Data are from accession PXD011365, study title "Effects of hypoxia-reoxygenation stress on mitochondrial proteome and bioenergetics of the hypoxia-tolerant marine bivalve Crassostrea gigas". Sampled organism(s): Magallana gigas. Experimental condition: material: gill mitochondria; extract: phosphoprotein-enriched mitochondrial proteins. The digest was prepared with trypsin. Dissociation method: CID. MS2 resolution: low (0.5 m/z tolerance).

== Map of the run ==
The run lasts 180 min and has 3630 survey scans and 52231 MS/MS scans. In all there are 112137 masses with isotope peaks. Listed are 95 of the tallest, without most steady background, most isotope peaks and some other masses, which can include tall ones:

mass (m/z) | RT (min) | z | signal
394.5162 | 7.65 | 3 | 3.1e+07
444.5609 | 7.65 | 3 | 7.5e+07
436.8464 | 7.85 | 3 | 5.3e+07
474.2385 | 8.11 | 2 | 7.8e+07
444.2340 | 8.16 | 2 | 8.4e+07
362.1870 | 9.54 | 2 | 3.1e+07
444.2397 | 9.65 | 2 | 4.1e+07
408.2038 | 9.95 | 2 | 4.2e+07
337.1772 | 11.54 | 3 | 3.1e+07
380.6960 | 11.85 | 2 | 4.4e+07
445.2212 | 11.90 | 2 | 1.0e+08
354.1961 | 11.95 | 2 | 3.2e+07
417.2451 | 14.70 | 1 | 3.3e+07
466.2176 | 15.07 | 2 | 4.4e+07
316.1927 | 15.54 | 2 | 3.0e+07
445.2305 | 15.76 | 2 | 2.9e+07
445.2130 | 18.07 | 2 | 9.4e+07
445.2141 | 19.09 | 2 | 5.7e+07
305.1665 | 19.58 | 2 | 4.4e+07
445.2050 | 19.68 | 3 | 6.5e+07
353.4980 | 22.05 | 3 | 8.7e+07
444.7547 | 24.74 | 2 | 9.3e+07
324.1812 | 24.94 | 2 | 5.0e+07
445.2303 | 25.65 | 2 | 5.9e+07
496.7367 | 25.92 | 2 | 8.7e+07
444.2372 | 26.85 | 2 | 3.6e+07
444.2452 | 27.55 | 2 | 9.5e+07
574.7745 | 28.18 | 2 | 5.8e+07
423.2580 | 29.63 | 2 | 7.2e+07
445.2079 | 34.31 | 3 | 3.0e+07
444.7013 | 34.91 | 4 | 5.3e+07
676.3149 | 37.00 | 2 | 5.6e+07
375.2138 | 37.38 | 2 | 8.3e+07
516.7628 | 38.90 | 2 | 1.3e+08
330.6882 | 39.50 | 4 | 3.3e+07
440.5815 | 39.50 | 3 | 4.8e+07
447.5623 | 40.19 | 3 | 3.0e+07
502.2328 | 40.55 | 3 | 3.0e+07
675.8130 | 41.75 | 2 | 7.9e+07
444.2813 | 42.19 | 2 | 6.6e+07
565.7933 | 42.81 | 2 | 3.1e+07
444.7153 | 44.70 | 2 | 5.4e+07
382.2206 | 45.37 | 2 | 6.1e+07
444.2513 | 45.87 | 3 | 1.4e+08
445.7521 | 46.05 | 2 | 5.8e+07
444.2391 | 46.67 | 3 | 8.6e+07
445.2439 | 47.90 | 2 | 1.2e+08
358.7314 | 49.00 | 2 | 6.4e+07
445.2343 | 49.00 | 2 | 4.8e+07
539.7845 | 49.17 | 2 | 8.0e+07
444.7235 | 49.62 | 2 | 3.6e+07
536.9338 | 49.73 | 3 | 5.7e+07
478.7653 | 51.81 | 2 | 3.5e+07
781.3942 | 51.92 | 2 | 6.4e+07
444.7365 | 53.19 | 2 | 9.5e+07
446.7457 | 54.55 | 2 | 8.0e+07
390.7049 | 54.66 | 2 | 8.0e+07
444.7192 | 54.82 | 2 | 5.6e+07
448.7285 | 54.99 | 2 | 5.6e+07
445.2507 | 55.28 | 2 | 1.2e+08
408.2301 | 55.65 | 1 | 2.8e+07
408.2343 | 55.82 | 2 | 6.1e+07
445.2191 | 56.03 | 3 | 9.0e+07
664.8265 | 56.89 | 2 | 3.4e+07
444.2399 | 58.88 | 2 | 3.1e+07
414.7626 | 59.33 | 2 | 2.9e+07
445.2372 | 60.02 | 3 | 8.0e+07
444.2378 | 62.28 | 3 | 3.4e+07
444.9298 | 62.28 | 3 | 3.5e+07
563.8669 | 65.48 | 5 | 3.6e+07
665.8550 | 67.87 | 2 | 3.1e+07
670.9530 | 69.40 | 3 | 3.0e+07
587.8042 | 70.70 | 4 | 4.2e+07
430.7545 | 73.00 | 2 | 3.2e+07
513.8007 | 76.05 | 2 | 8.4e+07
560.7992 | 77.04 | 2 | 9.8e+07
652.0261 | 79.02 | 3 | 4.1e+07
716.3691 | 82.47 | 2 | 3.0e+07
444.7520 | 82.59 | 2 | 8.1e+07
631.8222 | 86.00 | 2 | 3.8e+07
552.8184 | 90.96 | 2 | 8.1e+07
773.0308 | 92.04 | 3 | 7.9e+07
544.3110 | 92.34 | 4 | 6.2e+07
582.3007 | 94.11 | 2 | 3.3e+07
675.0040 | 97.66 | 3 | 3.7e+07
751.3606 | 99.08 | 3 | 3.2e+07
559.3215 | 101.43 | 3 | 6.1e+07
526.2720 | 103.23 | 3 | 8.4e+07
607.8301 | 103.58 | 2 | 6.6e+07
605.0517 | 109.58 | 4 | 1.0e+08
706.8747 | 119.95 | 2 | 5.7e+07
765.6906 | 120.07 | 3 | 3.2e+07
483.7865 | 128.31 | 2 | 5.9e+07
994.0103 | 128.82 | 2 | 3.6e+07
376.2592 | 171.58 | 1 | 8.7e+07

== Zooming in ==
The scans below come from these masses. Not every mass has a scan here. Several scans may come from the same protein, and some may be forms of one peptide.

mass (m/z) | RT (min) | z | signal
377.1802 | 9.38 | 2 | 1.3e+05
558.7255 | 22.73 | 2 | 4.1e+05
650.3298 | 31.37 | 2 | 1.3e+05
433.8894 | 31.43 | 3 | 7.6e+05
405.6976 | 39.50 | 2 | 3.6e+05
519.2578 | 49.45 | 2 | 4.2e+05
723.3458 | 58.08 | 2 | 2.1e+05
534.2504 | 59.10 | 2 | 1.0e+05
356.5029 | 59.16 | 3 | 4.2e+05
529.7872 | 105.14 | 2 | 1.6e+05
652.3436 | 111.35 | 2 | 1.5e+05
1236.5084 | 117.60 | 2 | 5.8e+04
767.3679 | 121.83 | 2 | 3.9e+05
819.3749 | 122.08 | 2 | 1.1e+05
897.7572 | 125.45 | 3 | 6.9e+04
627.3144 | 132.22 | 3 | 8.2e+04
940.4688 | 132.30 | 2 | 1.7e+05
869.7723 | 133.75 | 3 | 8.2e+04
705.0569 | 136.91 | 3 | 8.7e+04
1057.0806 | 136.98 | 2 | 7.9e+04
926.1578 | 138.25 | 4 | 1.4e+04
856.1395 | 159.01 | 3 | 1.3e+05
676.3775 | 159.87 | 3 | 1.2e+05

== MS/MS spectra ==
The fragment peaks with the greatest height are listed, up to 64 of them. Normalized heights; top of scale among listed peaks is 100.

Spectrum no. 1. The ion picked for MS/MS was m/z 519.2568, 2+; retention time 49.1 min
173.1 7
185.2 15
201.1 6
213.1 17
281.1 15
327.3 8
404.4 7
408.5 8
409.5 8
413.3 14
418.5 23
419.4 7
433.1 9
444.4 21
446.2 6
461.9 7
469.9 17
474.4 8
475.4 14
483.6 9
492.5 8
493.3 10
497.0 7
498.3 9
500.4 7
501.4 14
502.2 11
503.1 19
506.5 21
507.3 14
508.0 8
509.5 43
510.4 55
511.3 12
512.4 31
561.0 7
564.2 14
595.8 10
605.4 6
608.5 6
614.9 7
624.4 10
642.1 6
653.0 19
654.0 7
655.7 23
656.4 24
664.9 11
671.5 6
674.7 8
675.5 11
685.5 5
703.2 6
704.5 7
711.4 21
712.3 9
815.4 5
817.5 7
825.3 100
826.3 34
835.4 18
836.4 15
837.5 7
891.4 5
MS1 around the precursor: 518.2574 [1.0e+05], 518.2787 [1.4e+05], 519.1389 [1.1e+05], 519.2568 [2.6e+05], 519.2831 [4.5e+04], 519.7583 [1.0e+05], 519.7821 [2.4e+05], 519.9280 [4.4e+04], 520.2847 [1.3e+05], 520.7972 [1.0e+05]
Match: VLNFC(+57.02)QEK
Estimated confidence: 0.99
Source protein: Aminoacyl-transfer RNA synthetases class-II family profile domain-containing protein (A0A8W8KD02, Magallana gigas)
Annotated peaks: 185.2 is a2+ | 213.1 is b2+ | 327.3 is b3+ | 413.3 is y6++ | 469.9 is y7++ | 474.4 is b4+ | 510.4 is parent-H2O++ | 564.2 is y4+ | 711.4 is y5+ | 712.3 is y5+ isotope | 825.3 is y6+ | 826.3 is y6+ isotope | 891.4 is b7+

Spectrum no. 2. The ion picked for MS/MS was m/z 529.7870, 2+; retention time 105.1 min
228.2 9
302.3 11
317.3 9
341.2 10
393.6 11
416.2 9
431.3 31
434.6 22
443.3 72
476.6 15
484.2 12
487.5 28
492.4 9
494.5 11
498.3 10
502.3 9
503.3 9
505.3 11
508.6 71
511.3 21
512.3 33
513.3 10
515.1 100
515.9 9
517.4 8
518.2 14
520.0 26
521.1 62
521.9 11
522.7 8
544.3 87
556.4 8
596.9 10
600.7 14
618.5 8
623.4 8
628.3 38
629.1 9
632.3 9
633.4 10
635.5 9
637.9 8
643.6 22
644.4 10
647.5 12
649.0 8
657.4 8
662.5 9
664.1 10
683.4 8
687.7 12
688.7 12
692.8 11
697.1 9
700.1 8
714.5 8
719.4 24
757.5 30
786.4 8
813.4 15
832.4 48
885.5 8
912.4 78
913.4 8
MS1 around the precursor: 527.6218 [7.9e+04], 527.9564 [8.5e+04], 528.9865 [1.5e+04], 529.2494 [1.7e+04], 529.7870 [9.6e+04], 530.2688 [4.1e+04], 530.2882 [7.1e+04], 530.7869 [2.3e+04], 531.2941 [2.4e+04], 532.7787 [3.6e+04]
Match: (+42.01)-MQNVINAVK
Estimated confidence: 0.99
Source protein: Ubiquitin-like-conjugating enzyme ATG3 (CGI_10024759, K1R934, Magallana gigas)
Annotated peaks: 228.2 is y2-H2O+ | 302.3 is b2+ | 317.3 is y3+ | 416.2 is b3+ | 431.3 is y4+ | 443.3 is y8++ | 515.1 is b4+ | 515.9 is b4+ isotope | 521.1 is parent-H2O++ | 544.3 is y5+ | 628.3 is b5+ | 629.1 is b5+ isotope | 643.6 is y6+ | 644.4 is y6+ isotope | 714.5 is a6+ | 757.5 is y7+ | 813.4 is b7+ | 885.5 is y8+ | 912.4 is b8+ | 913.4 is b8+ isotope

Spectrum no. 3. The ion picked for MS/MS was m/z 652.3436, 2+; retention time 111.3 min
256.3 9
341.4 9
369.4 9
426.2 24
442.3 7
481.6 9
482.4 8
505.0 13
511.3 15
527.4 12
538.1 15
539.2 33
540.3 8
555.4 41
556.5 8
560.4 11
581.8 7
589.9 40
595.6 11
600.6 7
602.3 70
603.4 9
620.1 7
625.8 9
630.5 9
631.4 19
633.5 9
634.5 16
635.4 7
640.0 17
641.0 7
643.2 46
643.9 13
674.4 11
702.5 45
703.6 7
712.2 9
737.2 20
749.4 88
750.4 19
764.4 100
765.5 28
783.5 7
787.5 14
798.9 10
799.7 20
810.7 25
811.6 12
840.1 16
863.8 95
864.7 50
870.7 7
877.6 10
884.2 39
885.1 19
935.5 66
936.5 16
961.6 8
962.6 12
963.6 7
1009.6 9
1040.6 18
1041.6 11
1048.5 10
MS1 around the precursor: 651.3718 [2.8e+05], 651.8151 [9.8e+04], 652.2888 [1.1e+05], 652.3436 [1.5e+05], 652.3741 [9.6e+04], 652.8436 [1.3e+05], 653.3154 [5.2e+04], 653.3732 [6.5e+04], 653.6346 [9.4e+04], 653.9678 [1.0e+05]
Match: LAALWFPDSQR
Estimated confidence: 0.99
Source protein: Major facilitator superfamily (MFS) profile domain-containing protein (A0A8W8IVK9, Magallana gigas)
Annotated peaks: 256.3 is b3+ | 341.4 is a4+ | 369.4 is b4+ | 527.4 is a5+ | 555.4 is b5+ | 556.5 is b5+ isotope | 560.4 is y9++ | 602.3 is y5+ | 603.4 is y5+ isotope | 643.2 is parent-H2O++ | 702.5 is b6+ | 703.6 is b6+ isotope | 749.4 is y6+ | 750.4 is y6+ isotope | 935.5 is y7+ | 936.5 is y7+ isotope | 1048.5 is y8+

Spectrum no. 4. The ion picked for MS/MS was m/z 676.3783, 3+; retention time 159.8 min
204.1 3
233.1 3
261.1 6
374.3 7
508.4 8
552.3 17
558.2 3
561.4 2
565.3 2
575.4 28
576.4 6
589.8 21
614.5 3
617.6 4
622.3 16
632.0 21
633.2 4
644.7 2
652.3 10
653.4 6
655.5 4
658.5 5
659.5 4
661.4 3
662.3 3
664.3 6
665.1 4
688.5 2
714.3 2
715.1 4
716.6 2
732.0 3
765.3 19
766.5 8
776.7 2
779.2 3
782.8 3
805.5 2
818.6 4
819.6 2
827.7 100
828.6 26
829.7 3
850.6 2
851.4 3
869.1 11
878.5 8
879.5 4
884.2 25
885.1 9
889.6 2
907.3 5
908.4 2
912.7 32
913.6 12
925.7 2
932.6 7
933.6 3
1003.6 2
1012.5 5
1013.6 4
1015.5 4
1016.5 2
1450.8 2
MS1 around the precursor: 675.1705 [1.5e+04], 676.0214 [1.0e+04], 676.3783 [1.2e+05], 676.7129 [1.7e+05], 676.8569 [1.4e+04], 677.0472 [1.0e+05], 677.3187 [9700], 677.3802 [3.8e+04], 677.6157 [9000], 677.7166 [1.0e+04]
Match: YPLPETVLVHILSFVDGK
Estimated confidence: 0.99
Source protein: F-box only protein 6 (A0A8W8HQC4, Magallana gigas)
Annotated peaks: 204.1 is y2+ | 233.1 is a2+ | 261.1 is b2+ | 374.3 is b3+ | 508.4 is y9++ | 552.3 is y15+++ | 565.3 is y5+ | 575.4 is b10++ | 589.8 is y16+++ | 614.5 is y11++ | 622.3 is y17+++ | 632.0 is b11++ | 652.3 is y6+ | 688.5 is b12++ | 714.3 is y13++ | 732.0 is b13++ | 765.3 is y7+ | 766.5 is y7+ isotope | 779.2 is y14++ | 805.5 is b14++ | 827.7 is y15++ | 878.5 is y8+ | 879.5 is y8+ isotope | 884.2 is y16++ | 912.7 is b16++ | 1012.5 is b9+ | 1013.6 is b9+ isotope | 1015.5 is y9+ | 1016.5 is y9+ isotope

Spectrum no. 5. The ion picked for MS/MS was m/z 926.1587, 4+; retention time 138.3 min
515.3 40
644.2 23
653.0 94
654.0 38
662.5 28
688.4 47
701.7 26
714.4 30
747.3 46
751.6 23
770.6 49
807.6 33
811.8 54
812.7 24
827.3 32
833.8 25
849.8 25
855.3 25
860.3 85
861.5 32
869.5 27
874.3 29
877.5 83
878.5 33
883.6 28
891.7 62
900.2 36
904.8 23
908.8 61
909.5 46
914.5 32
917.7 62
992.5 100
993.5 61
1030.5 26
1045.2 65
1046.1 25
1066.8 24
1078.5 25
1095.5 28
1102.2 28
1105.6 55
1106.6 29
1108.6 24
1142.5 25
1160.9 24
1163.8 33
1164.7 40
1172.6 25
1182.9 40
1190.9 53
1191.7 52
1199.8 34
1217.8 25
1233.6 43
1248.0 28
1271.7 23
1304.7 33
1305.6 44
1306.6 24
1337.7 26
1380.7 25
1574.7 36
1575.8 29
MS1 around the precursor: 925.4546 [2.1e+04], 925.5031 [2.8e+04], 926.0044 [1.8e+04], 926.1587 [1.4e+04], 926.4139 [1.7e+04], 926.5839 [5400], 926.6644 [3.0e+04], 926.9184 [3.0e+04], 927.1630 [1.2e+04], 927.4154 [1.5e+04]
Match: NSDWSNNLQINDVIGNTNNNVAPLSC(+57.02)C(+57.02)SFYDR
Estimated confidence: 0.60
Source protein: Tetraspanin (A0A8W8NGM1, Magallana gigas), if the peptide is right
Annotated peaks: 653.0 is y10++ | 688.4 is y11++ | 1045.2 is y18++ | 1105.6 is b20-H2O++ | 1172.6 is b10+ | 1199.8 is b22++ | 1248.0 is b23++ | 1304.7 is y10+ or b24++

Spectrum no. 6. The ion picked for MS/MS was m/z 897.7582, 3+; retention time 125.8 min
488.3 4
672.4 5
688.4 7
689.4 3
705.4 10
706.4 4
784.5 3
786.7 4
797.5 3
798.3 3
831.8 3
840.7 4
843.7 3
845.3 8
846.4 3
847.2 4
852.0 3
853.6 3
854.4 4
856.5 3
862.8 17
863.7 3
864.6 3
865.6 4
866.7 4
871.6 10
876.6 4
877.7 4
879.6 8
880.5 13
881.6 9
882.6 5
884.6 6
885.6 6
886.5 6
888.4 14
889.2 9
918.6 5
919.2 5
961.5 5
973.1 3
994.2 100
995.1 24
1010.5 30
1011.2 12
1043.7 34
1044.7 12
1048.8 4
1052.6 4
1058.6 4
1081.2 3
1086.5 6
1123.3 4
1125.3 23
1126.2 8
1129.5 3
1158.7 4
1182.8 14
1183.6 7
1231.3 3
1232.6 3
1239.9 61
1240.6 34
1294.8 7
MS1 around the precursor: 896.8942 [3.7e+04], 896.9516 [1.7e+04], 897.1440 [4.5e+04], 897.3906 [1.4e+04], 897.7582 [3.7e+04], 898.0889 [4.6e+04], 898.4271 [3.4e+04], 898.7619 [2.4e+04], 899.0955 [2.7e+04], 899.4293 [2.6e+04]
Match: NVNDYVPTVYGLGMHVEVTDPEDK
Estimated confidence: 0.90
Source protein: GOLD domain-containing protein (CGI_10000581, K1Q2L4, Magallana gigas)
Annotated peaks: 488.3 is y4+ | 705.4 is b6+ | 706.4 is b6+ isotope | 845.3 is y15++ | 871.6 is b16-H2O++ | 880.5 is b16++ | 994.2 is y18++ | 1043.7 is y19++ | 1125.3 is y20++ | 1182.8 is y21++ | 1239.9 is y22++

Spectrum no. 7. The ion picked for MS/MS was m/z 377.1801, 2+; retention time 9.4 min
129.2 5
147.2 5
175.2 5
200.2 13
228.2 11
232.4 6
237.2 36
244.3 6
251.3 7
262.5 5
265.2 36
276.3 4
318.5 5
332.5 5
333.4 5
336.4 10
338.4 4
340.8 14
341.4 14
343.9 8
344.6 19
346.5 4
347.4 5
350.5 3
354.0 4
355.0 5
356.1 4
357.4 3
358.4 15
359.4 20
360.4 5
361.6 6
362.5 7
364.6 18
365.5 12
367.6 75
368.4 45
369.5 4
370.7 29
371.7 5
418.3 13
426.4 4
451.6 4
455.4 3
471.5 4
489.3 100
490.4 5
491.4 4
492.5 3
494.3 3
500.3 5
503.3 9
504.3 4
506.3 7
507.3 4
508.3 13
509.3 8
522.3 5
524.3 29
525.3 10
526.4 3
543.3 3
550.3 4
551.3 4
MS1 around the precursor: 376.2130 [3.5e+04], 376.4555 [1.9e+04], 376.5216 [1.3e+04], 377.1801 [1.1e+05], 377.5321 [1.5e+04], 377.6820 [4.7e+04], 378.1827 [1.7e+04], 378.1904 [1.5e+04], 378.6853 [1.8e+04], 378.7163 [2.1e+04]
Match: TYAADGR
Estimated confidence: 0.60
Source protein: GOLD domain-containing protein (CGI_10000581, K1Q2L4, Magallana gigas), if the peptide is right
Annotated peaks: 175.2 is y1+ | 232.4 is y2+ | 237.2 is a2+ | 265.2 is b2+ | 336.4 is b3+ | 418.3 is y4+ | 489.3 is y5+ | 490.4 is y5+ isotope | 522.3 is b5+

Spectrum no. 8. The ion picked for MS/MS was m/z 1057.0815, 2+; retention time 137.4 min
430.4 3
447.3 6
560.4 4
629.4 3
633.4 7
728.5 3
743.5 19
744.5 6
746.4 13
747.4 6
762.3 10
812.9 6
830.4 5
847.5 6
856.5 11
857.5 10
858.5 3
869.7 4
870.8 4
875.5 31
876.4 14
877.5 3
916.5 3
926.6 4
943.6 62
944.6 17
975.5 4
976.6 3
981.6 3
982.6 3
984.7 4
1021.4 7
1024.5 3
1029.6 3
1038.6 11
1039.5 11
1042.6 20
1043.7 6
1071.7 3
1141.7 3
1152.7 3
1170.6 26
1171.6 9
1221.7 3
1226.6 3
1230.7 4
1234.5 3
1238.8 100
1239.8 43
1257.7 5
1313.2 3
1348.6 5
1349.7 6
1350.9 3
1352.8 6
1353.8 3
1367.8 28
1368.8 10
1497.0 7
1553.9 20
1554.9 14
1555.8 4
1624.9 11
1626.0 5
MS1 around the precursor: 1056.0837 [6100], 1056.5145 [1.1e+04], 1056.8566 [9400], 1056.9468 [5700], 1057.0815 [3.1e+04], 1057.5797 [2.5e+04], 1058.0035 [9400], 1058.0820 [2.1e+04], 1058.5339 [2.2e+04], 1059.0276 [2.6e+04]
Match: IDFIAGEEPVVSINAQGLLK
Estimated confidence: 0.99
Source protein: a variant or close relative of Neutral alpha-glucosidase AB (CGI_10028648, K1RB91, Magallana gigas)
Annotated peaks: 430.4 is y4+ | 560.4 is b5+ | 629.4 is y6+ | 728.5 is b7-H2O+ | 743.5 is y7+ | 744.5 is y7+ isotope | 746.4 is b7+ | 747.4 is b7+ isotope | 812.9 is y16++ | 847.5 is a8+ | 856.5 is y8+ | 869.7 is y17++ | 875.5 is b8+ | 876.4 is b8+ isotope | 926.6 is y9-NH3+ | 943.6 is y9+ | 944.6 is y9+ isotope | 1042.6 is y10+ | 1043.7 is y10+ isotope | 1071.7 is b10+ | 1141.7 is y11+ | 1152.7 is b11-H2O+ | 1170.6 is b11+ | 1171.6 is b11+ isotope | 1221.7 is y12-NH3+ | 1238.8 is y12+ | 1239.8 is y12+ isotope | 1257.7 is b12+ | 1352.8 is b13-H2O+ | 1353.8 is b13-H2O+ isotope | 1367.8 is y13+ | 1368.8 is y13+ isotope | 1497.0 is y14+ | 1553.9 is y15+ | 1554.9 is y15+ isotope | 1555.8 is b15+ | 1624.9 is y16+ | 1626.0 is y16+ isotope

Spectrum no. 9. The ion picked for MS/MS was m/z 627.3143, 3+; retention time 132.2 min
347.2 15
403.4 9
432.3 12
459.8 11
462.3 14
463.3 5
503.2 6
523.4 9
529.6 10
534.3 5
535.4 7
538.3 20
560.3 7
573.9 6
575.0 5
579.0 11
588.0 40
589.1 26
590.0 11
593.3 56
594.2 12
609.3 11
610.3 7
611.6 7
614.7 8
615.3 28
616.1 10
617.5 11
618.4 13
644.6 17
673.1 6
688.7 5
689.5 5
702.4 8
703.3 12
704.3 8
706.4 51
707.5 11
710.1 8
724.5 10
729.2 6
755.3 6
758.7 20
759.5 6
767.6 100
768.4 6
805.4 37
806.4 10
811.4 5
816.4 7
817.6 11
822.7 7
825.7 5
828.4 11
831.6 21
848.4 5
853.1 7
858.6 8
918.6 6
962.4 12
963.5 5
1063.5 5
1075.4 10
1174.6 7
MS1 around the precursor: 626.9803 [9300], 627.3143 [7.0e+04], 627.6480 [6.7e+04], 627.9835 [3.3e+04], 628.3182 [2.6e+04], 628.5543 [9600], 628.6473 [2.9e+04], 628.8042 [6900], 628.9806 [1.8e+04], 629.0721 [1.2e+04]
Match: SMQPGNSPYIVLMDSLK
Estimated confidence: 0.99
Source protein: Neutral alpha-glucosidase AB (CGI_10028648, K1RB91, Magallana gigas)
Annotated peaks: 347.2 is y3+ | 403.4 is y7++ | 459.8 is y8++ | 462.3 is y4+ | 463.3 is y4+ isotope | 538.3 is b10++ | 588.0 is b11++ | 593.3 is y5+ | 594.2 is y5+ isotope | 615.3 is b6+ | 616.1 is b6+ isotope | 644.6 is b12++ | 702.4 is b7+ | 706.4 is y6+ | 707.5 is y6+ isotope | 710.1 is b13++ or y13-H2O++ | 767.6 is y14++ or b14++ | 805.4 is y7+ | 806.4 is y7+ isotope | 831.6 is y15++ | 858.6 is b16-H2O++ | 918.6 is y8+ | 962.4 is b9+ | 963.5 is b9+ isotope | 1075.4 is b10+ | 1174.6 is b11+

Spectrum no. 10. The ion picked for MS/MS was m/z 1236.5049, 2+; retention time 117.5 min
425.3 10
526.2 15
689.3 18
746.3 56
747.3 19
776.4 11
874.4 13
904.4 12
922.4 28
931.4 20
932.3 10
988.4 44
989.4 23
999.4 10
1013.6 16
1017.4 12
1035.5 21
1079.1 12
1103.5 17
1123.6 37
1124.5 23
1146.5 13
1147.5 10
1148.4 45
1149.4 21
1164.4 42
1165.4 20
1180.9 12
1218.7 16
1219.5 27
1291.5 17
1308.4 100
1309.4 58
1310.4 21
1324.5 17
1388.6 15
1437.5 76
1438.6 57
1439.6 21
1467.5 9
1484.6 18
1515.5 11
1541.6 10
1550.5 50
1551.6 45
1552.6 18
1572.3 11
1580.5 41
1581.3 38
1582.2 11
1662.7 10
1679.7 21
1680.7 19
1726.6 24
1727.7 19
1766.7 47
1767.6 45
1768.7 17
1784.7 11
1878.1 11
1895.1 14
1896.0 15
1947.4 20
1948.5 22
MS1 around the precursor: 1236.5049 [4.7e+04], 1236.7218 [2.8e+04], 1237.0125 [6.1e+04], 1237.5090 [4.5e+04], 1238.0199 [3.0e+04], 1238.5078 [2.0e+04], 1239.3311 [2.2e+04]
Match: ALDFMQSELEC(+57.02)C(+57.02)GGQGYTDYK
Estimated confidence: 0.99
Source protein: Tetraspanin (A0A8W8NGM1, Magallana gigas)
Annotated peaks: 526.2 is y4+ | 689.3 is y5+ or b6-NH3+ | 746.3 is y6+ | 747.3 is y6+ isotope | 874.4 is y7+ | 904.4 is b8-H2O+ | 922.4 is b8+ | 931.4 is y8+ | 932.3 is y8+ isotope | 988.4 is y9+ | 989.4 is y9+ isotope | 1013.6 is y17++ | 1017.4 is b9-H2O+ | 1035.5 is b9+ | 1146.5 is b10-H2O+ | 1148.4 is y10+ | 1149.4 is y10+ isotope | 1164.4 is b10+ | 1165.4 is b10+ isotope | 1308.4 is y11+ | 1309.4 is y11+ isotope | 1324.5 is b11+ | 1437.5 is y12+ | 1438.6 is y12+ isotope | 1467.5 is b12-NH3+ | 1484.6 is b12+ | 1541.6 is b13+ | 1550.5 is y13+ | 1551.6 is y13+ isotope | 1662.7 is y14-NH3+ | 1679.7 is y14+ | 1680.7 is y14+ isotope | 1726.6 is b15+ | 1727.7 is b15+ isotope | 1766.7 is y15+ | 1767.6 is y15+ isotope

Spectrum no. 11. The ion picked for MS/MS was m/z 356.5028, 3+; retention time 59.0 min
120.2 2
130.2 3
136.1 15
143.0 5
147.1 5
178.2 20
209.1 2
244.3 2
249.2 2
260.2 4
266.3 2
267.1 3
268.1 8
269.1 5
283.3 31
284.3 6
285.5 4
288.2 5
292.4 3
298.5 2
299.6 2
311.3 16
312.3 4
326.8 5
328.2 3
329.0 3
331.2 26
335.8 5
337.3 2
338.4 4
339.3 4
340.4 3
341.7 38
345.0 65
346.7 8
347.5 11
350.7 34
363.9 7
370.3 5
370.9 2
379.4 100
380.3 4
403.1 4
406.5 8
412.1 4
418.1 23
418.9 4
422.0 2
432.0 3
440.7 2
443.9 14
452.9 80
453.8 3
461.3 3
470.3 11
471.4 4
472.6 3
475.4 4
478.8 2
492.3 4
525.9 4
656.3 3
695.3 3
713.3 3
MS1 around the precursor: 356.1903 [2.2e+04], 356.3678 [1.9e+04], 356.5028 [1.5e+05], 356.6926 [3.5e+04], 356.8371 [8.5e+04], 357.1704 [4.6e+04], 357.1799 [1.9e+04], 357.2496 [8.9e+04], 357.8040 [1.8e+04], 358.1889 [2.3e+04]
Match: YFTWDAHK
Estimated confidence: 0.99
Source protein: Neutral alpha-glucosidase AB (CGI_10028648, K1RB91, Magallana gigas)
Annotated peaks: 120.2 is immonium F | 136.1 is immonium Y | 147.1 is y1+ | 178.2 is y3++ | 283.3 is a2+ | 311.3 is b2+ | 350.7 is parent-H2O+++ | 379.4 is y6++ | 443.9 is y7-H2O++ | 452.9 is y7++ | 470.3 is y4+ | 471.4 is y4+ isotope | 656.3 is y5+ | 713.3 is b5+

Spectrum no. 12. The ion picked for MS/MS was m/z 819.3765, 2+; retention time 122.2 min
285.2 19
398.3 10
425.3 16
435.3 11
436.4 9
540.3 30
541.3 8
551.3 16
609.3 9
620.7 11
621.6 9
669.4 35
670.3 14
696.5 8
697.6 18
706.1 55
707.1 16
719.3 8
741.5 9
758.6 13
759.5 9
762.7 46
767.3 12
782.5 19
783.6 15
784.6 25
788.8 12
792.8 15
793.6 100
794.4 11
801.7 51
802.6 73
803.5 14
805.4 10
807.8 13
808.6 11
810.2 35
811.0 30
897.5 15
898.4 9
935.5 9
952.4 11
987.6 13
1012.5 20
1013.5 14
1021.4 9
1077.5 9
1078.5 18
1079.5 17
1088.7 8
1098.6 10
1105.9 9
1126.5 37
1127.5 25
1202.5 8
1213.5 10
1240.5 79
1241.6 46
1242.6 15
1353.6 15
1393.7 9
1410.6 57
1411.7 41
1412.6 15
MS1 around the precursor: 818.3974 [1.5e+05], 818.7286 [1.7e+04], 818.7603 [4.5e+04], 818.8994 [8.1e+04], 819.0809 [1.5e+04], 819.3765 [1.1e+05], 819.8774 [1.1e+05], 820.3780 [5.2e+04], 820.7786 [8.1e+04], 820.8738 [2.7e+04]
Match: NLGLNNDDIEDFMK
Estimated confidence: 0.99
Source protein: Uncharacterized protein (A0A8W8MDK8, Magallana gigas)
Annotated peaks: 285.2 is b3+ | 398.3 is b4+ | 425.3 is y3+ | 540.3 is y4+ | 541.3 is y4+ isotope | 609.3 is b6-NH3+ | 620.7 is y10++ | 669.4 is y5+ | 670.3 is y5+ isotope | 706.1 is y12++ | 741.5 is b7+ | 762.7 is y13++ | 782.5 is y6+ | 810.2 is parent-H2O++ | 897.5 is y7+ | 898.4 is y7+ isotope | 952.4 is b9-NH3+ | 1012.5 is y8+ | 1013.5 is y8+ isotope | 1098.6 is b10+ | 1126.5 is y9+ | 1127.5 is y9+ isotope | 1213.5 is b11+ | 1240.5 is y10+ | 1241.6 is y10+ isotope | 1353.6 is y11+ | 1410.6 is y12+ | 1411.7 is y12+ isotope

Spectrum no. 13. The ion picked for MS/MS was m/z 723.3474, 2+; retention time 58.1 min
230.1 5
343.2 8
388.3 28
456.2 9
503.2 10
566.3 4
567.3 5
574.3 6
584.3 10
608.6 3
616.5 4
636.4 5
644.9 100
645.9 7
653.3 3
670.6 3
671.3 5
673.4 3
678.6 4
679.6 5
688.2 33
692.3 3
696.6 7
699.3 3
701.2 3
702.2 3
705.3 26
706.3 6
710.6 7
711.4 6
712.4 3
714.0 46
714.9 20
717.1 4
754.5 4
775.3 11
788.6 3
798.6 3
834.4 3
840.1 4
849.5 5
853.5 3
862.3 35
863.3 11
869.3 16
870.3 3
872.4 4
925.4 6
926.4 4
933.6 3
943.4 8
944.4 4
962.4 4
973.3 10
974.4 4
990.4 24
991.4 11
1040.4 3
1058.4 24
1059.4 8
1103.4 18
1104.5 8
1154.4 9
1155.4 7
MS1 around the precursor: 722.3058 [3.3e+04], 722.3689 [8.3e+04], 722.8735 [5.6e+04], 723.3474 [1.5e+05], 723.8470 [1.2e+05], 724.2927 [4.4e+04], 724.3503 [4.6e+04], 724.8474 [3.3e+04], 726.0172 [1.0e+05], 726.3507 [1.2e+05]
Match: N(+0.98)NILQSSNADPSGK
Estimated confidence: 0.80
Next best: NN(+0.98)ILQSSNADPSGK (0.20)
Source protein: Neutral alpha-glucosidase AB (CGI_10028648, K1RB91, Magallana gigas)
Annotated peaks (best match): 230.1 is b2+ | 343.2 is b3+ | 388.3 is y4+ or y8++ | 456.2 is b4+ | 503.2 is y5+ | 566.3 is b5-H2O+ | 567.3 is b5-NH3+ | 574.3 is y6+ | 584.3 is b5+ | 653.3 is b6-H2O+ | 688.2 is y7+ | 714.0 is parent-H2O++ | 775.3 is y8+ | 862.3 is y9+ | 863.3 is y9+ isotope | 872.4 is b8+ | 925.4 is b9-H2O+ | 943.4 is b9+ | 944.4 is b9+ isotope | 973.3 is y10-NH3+ | 974.4 is y10-NH3+ isotope | 990.4 is y10+ | 991.4 is y10+ isotope | 1040.4 is b10-H2O+ | 1058.4 is b10+ | 1059.4 is b10+ isotope | 1103.4 is y11+ | 1104.5 is y11+ isotope

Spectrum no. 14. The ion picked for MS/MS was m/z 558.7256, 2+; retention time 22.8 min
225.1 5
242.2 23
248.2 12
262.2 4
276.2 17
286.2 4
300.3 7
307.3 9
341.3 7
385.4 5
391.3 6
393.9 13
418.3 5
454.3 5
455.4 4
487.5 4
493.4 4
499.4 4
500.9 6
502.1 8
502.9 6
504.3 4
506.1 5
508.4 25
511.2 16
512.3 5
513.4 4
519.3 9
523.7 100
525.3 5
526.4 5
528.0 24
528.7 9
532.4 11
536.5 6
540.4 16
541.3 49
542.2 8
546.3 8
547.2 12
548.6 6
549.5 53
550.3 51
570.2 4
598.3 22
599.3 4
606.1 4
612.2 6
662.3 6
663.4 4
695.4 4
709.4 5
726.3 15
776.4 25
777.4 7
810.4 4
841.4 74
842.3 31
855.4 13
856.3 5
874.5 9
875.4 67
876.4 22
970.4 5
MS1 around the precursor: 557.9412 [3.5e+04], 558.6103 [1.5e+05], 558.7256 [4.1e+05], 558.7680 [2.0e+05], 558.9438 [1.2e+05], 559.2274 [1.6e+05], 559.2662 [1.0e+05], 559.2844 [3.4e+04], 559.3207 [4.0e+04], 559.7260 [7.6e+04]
Match: TC(+71.04)DQSGFC(+57.02)K
Estimated confidence: 0.90
Source protein: Neutral alpha-glucosidase AB (CGI_10028648, K1RB91, Magallana gigas)
Annotated peaks: 248.2 is a2+ | 276.2 is b2+ | 307.3 is y2+ | 391.3 is b3+ | 454.3 is y3+ | 502.1 is b4-NH3+ | 508.4 is y8++ | 511.2 is y4+ | 512.3 is y4+ isotope | 519.3 is b4+ | 549.5 is parent-H2O++ | 598.3 is y5+ | 599.3 is y5+ isotope | 606.1 is b5+ | 709.4 is y6-NH3+ | 726.3 is y6+ | 810.4 is b7+ | 841.4 is y7+ | 842.3 is y7+ isotope | 970.4 is b8+

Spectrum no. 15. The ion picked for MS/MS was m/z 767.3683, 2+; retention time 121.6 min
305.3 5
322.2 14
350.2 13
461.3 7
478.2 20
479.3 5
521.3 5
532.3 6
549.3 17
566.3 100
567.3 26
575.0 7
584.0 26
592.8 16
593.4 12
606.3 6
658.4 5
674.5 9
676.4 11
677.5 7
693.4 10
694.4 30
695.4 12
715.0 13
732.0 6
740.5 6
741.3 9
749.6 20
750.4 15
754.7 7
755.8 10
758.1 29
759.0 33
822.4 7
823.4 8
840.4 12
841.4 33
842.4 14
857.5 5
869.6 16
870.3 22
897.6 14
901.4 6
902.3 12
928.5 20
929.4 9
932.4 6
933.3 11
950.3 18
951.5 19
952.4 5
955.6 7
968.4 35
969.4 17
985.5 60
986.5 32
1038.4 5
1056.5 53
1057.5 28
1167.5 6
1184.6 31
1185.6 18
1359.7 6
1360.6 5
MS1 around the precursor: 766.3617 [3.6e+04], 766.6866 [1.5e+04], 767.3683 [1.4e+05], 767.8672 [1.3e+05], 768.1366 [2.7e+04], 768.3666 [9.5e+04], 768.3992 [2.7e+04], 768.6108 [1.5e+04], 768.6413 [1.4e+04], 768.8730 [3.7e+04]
Match: WYQAGSFQPFFR
Estimated confidence: 0.99
Source protein: Neutral alpha-glucosidase AB (CGI_10028648, K1RB91, Magallana gigas)
Annotated peaks: 322.2 is y2+ or a2+ | 350.2 is b2+ | 461.3 is b3-NH3+ | 478.2 is b3+ | 479.3 is b3+ isotope | 521.3 is a4+ | 532.3 is b4-NH3+ | 549.3 is b4+ | 566.3 is y4+ | 567.3 is y4+ isotope | 584.0 is y10-H2O++ | 592.8 is y10++ | 606.3 is b5+ | 674.5 is y11++ | 676.4 is y5-H2O+ | 693.4 is b6+ | 694.4 is y5+ | 695.4 is y5+ isotope | 822.4 is b7-H2O+ | 823.4 is b7-NH3+ | 840.4 is b7+ | 841.4 is y6+ | 842.4 is y6+ isotope | 928.5 is y7+ | 929.4 is y7+ isotope | 950.3 is b8-H2O+ | 951.5 is b8-NH3+ | 952.4 is b8-NH3+ isotope | 968.4 is b8+ | 969.4 is b8+ isotope | 985.5 is y8+ | 986.5 is y8+ isotope | 1038.4 is y9-H2O+ | 1056.5 is y9+ | 1057.5 is y9+ isotope | 1167.5 is y10-NH3+ | 1184.6 is y10+ | 1185.6 is y10+ isotope | 1359.7 is b11+ | 1360.6 is b11+ isotope

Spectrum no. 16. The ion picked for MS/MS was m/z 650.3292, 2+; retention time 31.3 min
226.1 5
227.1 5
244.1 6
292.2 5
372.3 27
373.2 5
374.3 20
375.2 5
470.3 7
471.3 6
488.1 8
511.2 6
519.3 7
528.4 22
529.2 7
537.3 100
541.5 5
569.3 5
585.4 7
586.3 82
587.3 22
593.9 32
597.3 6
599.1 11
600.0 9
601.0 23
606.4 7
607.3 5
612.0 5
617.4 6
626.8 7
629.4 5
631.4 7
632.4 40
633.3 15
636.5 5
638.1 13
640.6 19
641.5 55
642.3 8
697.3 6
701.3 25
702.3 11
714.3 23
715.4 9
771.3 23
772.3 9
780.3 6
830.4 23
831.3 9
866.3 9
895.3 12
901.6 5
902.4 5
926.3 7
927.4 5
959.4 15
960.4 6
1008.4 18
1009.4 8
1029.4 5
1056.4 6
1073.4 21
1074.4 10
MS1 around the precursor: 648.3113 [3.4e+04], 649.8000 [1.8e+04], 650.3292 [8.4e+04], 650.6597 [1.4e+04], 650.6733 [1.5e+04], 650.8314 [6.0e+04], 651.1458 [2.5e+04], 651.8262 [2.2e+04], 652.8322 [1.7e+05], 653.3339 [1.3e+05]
Match: LLNEEDPDKAR
Estimated confidence: 0.99
Source protein: PAT complex subunit CCDC47 (A0A8W8MBA8, Magallana gigas)
Annotated peaks: 227.1 is b2+ | 374.3 is y3+ | 375.2 is y3+ isotope | 470.3 is b4+ | 537.3 is y9++ | 569.3 is y5-NH3+ | 586.3 is y5+ | 587.3 is y5+ isotope | 593.9 is y10++ | 641.5 is parent-H2O++ | 697.3 is b6-NH3+ | 701.3 is y6+ | 702.3 is y6+ isotope | 714.3 is b6+ | 715.4 is b6+ isotope | 830.4 is y7+ | 831.3 is y7+ isotope | 926.3 is b8+ | 927.4 is b8+ isotope | 959.4 is y8+ | 960.4 is y8+ isotope | 1056.4 is y9-NH3+ | 1073.4 is y9+ | 1074.4 is y9+ isotope

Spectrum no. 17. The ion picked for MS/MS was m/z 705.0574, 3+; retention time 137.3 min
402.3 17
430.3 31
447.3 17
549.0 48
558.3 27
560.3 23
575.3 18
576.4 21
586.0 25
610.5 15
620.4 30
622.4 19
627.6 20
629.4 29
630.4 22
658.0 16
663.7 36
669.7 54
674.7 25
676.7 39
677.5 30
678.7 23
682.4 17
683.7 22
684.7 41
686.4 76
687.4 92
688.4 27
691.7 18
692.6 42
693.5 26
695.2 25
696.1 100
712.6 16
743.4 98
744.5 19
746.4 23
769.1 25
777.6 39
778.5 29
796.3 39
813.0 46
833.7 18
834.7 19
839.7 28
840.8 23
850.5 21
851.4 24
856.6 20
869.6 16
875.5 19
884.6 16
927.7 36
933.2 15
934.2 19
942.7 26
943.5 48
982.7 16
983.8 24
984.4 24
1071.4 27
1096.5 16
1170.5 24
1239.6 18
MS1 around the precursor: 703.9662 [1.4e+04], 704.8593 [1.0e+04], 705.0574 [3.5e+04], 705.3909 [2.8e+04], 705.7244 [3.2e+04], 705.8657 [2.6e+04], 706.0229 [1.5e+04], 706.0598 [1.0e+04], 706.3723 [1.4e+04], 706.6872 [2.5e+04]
The same neutral mass as scan 8, in a different charge state and at about the same time. Shared peaks include that scan's b10+, b11+, y4+, y7+, y8+, y9+, y16++ and y17++.
Match: IDFIAGEEPVVSINAQGLLK
Estimated confidence: 0.99
Source protein: a variant or close relative of Neutral alpha-glucosidase AB (CGI_10028648, K1RB91, Magallana gigas)
Annotated peaks: 430.3 is y4+ | 558.3 is y5+ | 560.3 is b5+ | 586.0 is b11++ | 629.4 is y6+ or b12++ | 676.7 is b13-H2O++ | 684.7 is y13++ | 686.4 is b13++ | 743.4 is y7+ | 744.5 is y7+ isotope | 746.4 is b7+ | 777.6 is y15++ | 813.0 is y16++ | 856.6 is y8+ | 869.6 is y17++ | 875.5 is b8+ | 927.7 is b18++ | 943.5 is y9+ | 1071.4 is b10+ | 1170.5 is b11+ | 1239.6 is b12-H2O+

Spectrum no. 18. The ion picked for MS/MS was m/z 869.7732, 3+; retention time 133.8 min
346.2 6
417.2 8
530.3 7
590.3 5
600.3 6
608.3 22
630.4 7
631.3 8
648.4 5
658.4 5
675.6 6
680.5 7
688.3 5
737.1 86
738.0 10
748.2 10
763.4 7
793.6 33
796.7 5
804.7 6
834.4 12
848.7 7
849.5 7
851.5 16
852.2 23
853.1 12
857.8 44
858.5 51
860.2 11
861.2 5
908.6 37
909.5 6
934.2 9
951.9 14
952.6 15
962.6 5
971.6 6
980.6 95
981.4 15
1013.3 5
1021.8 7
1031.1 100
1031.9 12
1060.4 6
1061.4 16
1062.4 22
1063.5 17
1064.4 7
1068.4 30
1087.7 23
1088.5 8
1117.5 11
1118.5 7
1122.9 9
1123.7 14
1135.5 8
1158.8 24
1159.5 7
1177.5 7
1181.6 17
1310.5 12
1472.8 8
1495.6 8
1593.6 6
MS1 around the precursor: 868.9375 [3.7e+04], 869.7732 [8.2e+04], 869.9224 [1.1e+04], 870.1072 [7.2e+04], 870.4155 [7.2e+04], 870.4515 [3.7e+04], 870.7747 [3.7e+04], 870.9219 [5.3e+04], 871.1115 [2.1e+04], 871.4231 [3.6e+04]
Match: QYAALTGSTELPPLFAIAYHQC(+57.02)R
Estimated confidence: 0.99
Source protein: Neutral alpha-glucosidase AB (CGI_10028648, K1RB91, Magallana gigas)
Annotated peaks: 346.2 is b3-NH3+ | 417.2 is b4-NH3+ | 530.3 is b5-NH3+ | 600.3 is y4+ | 608.3 is b12-H2O++ or b12-NH3++ | 630.4 is b6-H2O+ | 631.3 is b6-NH3+ | 648.4 is b6+ | 737.1 is y12++ | 763.4 is y5+ | 793.6 is y13++ | 834.4 is y6+ | 857.8 is y14++ | 908.6 is y15++ | 951.9 is y16++ | 971.6 is y17-H2O++ | 980.6 is y17++ | 1031.1 is y18++ | 1087.7 is y19++ | 1117.5 is b11-H2O+ | 1118.5 is b11-H2O+ isotope | 1122.9 is y20++ | 1135.5 is b11+ | 1158.8 is y21++ | 1472.8 is y12+

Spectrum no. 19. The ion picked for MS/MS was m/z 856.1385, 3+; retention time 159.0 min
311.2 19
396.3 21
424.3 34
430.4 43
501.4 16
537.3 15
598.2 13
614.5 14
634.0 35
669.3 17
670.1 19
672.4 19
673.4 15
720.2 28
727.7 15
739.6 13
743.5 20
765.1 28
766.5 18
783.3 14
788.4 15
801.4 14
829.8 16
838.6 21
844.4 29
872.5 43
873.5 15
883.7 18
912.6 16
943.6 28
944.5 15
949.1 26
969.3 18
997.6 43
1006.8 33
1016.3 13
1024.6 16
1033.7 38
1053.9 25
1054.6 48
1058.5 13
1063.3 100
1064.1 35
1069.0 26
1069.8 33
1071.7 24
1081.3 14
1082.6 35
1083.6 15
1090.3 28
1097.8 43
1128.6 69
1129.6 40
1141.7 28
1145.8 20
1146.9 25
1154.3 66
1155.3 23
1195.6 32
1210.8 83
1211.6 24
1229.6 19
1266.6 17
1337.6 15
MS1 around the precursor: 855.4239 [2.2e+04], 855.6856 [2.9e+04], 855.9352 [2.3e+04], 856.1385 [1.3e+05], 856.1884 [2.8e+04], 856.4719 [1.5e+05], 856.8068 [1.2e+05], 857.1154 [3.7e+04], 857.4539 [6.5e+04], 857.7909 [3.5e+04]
Match: EQAILDLGELLAATGQAEELAGLIK
Estimated confidence: 0.99
Source protein: PCI domain-containing protein (A0A8W8MA47, Magallana gigas)
Annotated peaks: 311.2 is b3-H2O+ | 424.3 is b4-H2O+ | 430.4 is y4+ | 501.4 is y5+ | 537.3 is b5-H2O+ | 614.5 is y6+ | 634.0 is b12++ | 669.3 is b13++ | 720.2 is b14++ | 739.6 is b15-H2O++ | 743.5 is y7+ | 783.3 is b7+ | 872.5 is y8+ | 873.5 is y8+ isotope | 883.7 is y18-H2O++ | 912.6 is b18++ | 943.6 is y9+ | 944.5 is y9+ isotope | 949.1 is y19++ | 1006.8 is y20++ | 1024.6 is b20-H2O++ | 1033.7 is b20++ | 1063.3 is y21++ | 1069.0 is b21++ | 1071.7 is y10+ | 1082.6 is b10+ | 1083.6 is b10+ isotope | 1097.8 is b22++ | 1128.6 is y11+ | 1129.6 is y11+ isotope | 1154.3 is b23++ | 1195.6 is b11+ | 1210.8 is b24++ | 1229.6 is y12+ | 1266.6 is b12+

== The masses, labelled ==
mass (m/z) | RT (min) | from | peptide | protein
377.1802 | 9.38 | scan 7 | TYAADGR (uncertain) | GOLD domain-containing protein (K1Q2L4), if the peptide is right
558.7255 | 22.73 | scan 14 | TC(+71.04)DQSGFC(+57.02)K | Neutral alpha-glucosidase AB (K1RB91)
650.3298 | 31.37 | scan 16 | LLNEEDPDKAR | PAT complex subunit CCDC47 (A0A8W8MBA8)
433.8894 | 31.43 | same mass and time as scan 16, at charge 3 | LLNEEDPDKAR | PAT complex subunit CCDC47 (A0A8W8MBA8)
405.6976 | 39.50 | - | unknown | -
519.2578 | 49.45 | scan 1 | VLNFC(+57.02)QEK | Aminoacyl-transfer RNA synthetases class-II family profile domain-containing protein (A0A8W8KD02)
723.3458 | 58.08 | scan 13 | N(+0.98)NILQSSNADPSGK (site uncertain) | Neutral alpha-glucosidase AB (K1RB91)
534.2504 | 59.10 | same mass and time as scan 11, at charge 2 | YFTWDAHK | Neutral alpha-glucosidase AB (K1RB91)
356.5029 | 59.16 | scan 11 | YFTWDAHK | Neutral alpha-glucosidase AB (K1RB91)
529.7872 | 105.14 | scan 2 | (+42.01)-MQNVINAVK | Ubiquitin-like-conjugating enzyme ATG3 (K1R934)
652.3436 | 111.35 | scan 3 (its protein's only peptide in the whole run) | LAALWFPDSQR | Major facilitator superfamily (MFS) profile domain-containing protein (A0A8W8IVK9) (rests on one peptide)
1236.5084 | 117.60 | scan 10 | ALDFMQSELEC(+57.02)C(+57.02)GGQGYTDYK | Tetraspanin (A0A8W8NGM1)
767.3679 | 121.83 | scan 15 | WYQAGSFQPFFR | Neutral alpha-glucosidase AB (K1RB91)
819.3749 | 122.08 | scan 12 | NLGLNNDDIEDFMK | Uncharacterized protein (A0A8W8MDK8)
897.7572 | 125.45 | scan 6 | NVNDYVPTVYGLGMHVEVTDPEDK | GOLD domain-containing protein (K1Q2L4)
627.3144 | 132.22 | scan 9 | SMQPGNSPYIVLMDSLK | Neutral alpha-glucosidase AB (K1RB91)
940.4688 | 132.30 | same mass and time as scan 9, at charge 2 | SMQPGNSPYIVLMDSLK | Neutral alpha-glucosidase AB (K1RB91)
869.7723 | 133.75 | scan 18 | QYAALTGSTELPPLFAIAYHQC(+57.02)R | Neutral alpha-glucosidase AB (K1RB91)
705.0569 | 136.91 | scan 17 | IDFIAGEEPVVSINAQGLLK | a variant or close relative of Neutral alpha-glucosidase AB (K1RB91)
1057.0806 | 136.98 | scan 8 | IDFIAGEEPVVSINAQGLLK | a variant or close relative of Neutral alpha-glucosidase AB (K1RB91)
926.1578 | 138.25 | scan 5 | NSDWSNNLQINDVIGNTNNNVAPLSC(+57.02)C(+57.02)SFYDR (uncertain) | Tetraspanin (A0A8W8NGM1), if the peptide is right
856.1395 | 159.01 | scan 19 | EQAILDLGELLAATGQAEELAGLIK | PCI domain-containing protein (A0A8W8MA47)
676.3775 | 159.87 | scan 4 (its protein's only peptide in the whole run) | YPLPETVLVHILSFVDGK | F-box only protein 6 (A0A8W8HQC4) (rests on one peptide)

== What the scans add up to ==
- Scans 8, 9, 11, 13, 14, 15, 17 and 18: 7 peptides of Neutral alpha-glucosidase AB (CGI_10028648, K1RB91, Magallana gigas) or of its close relatives.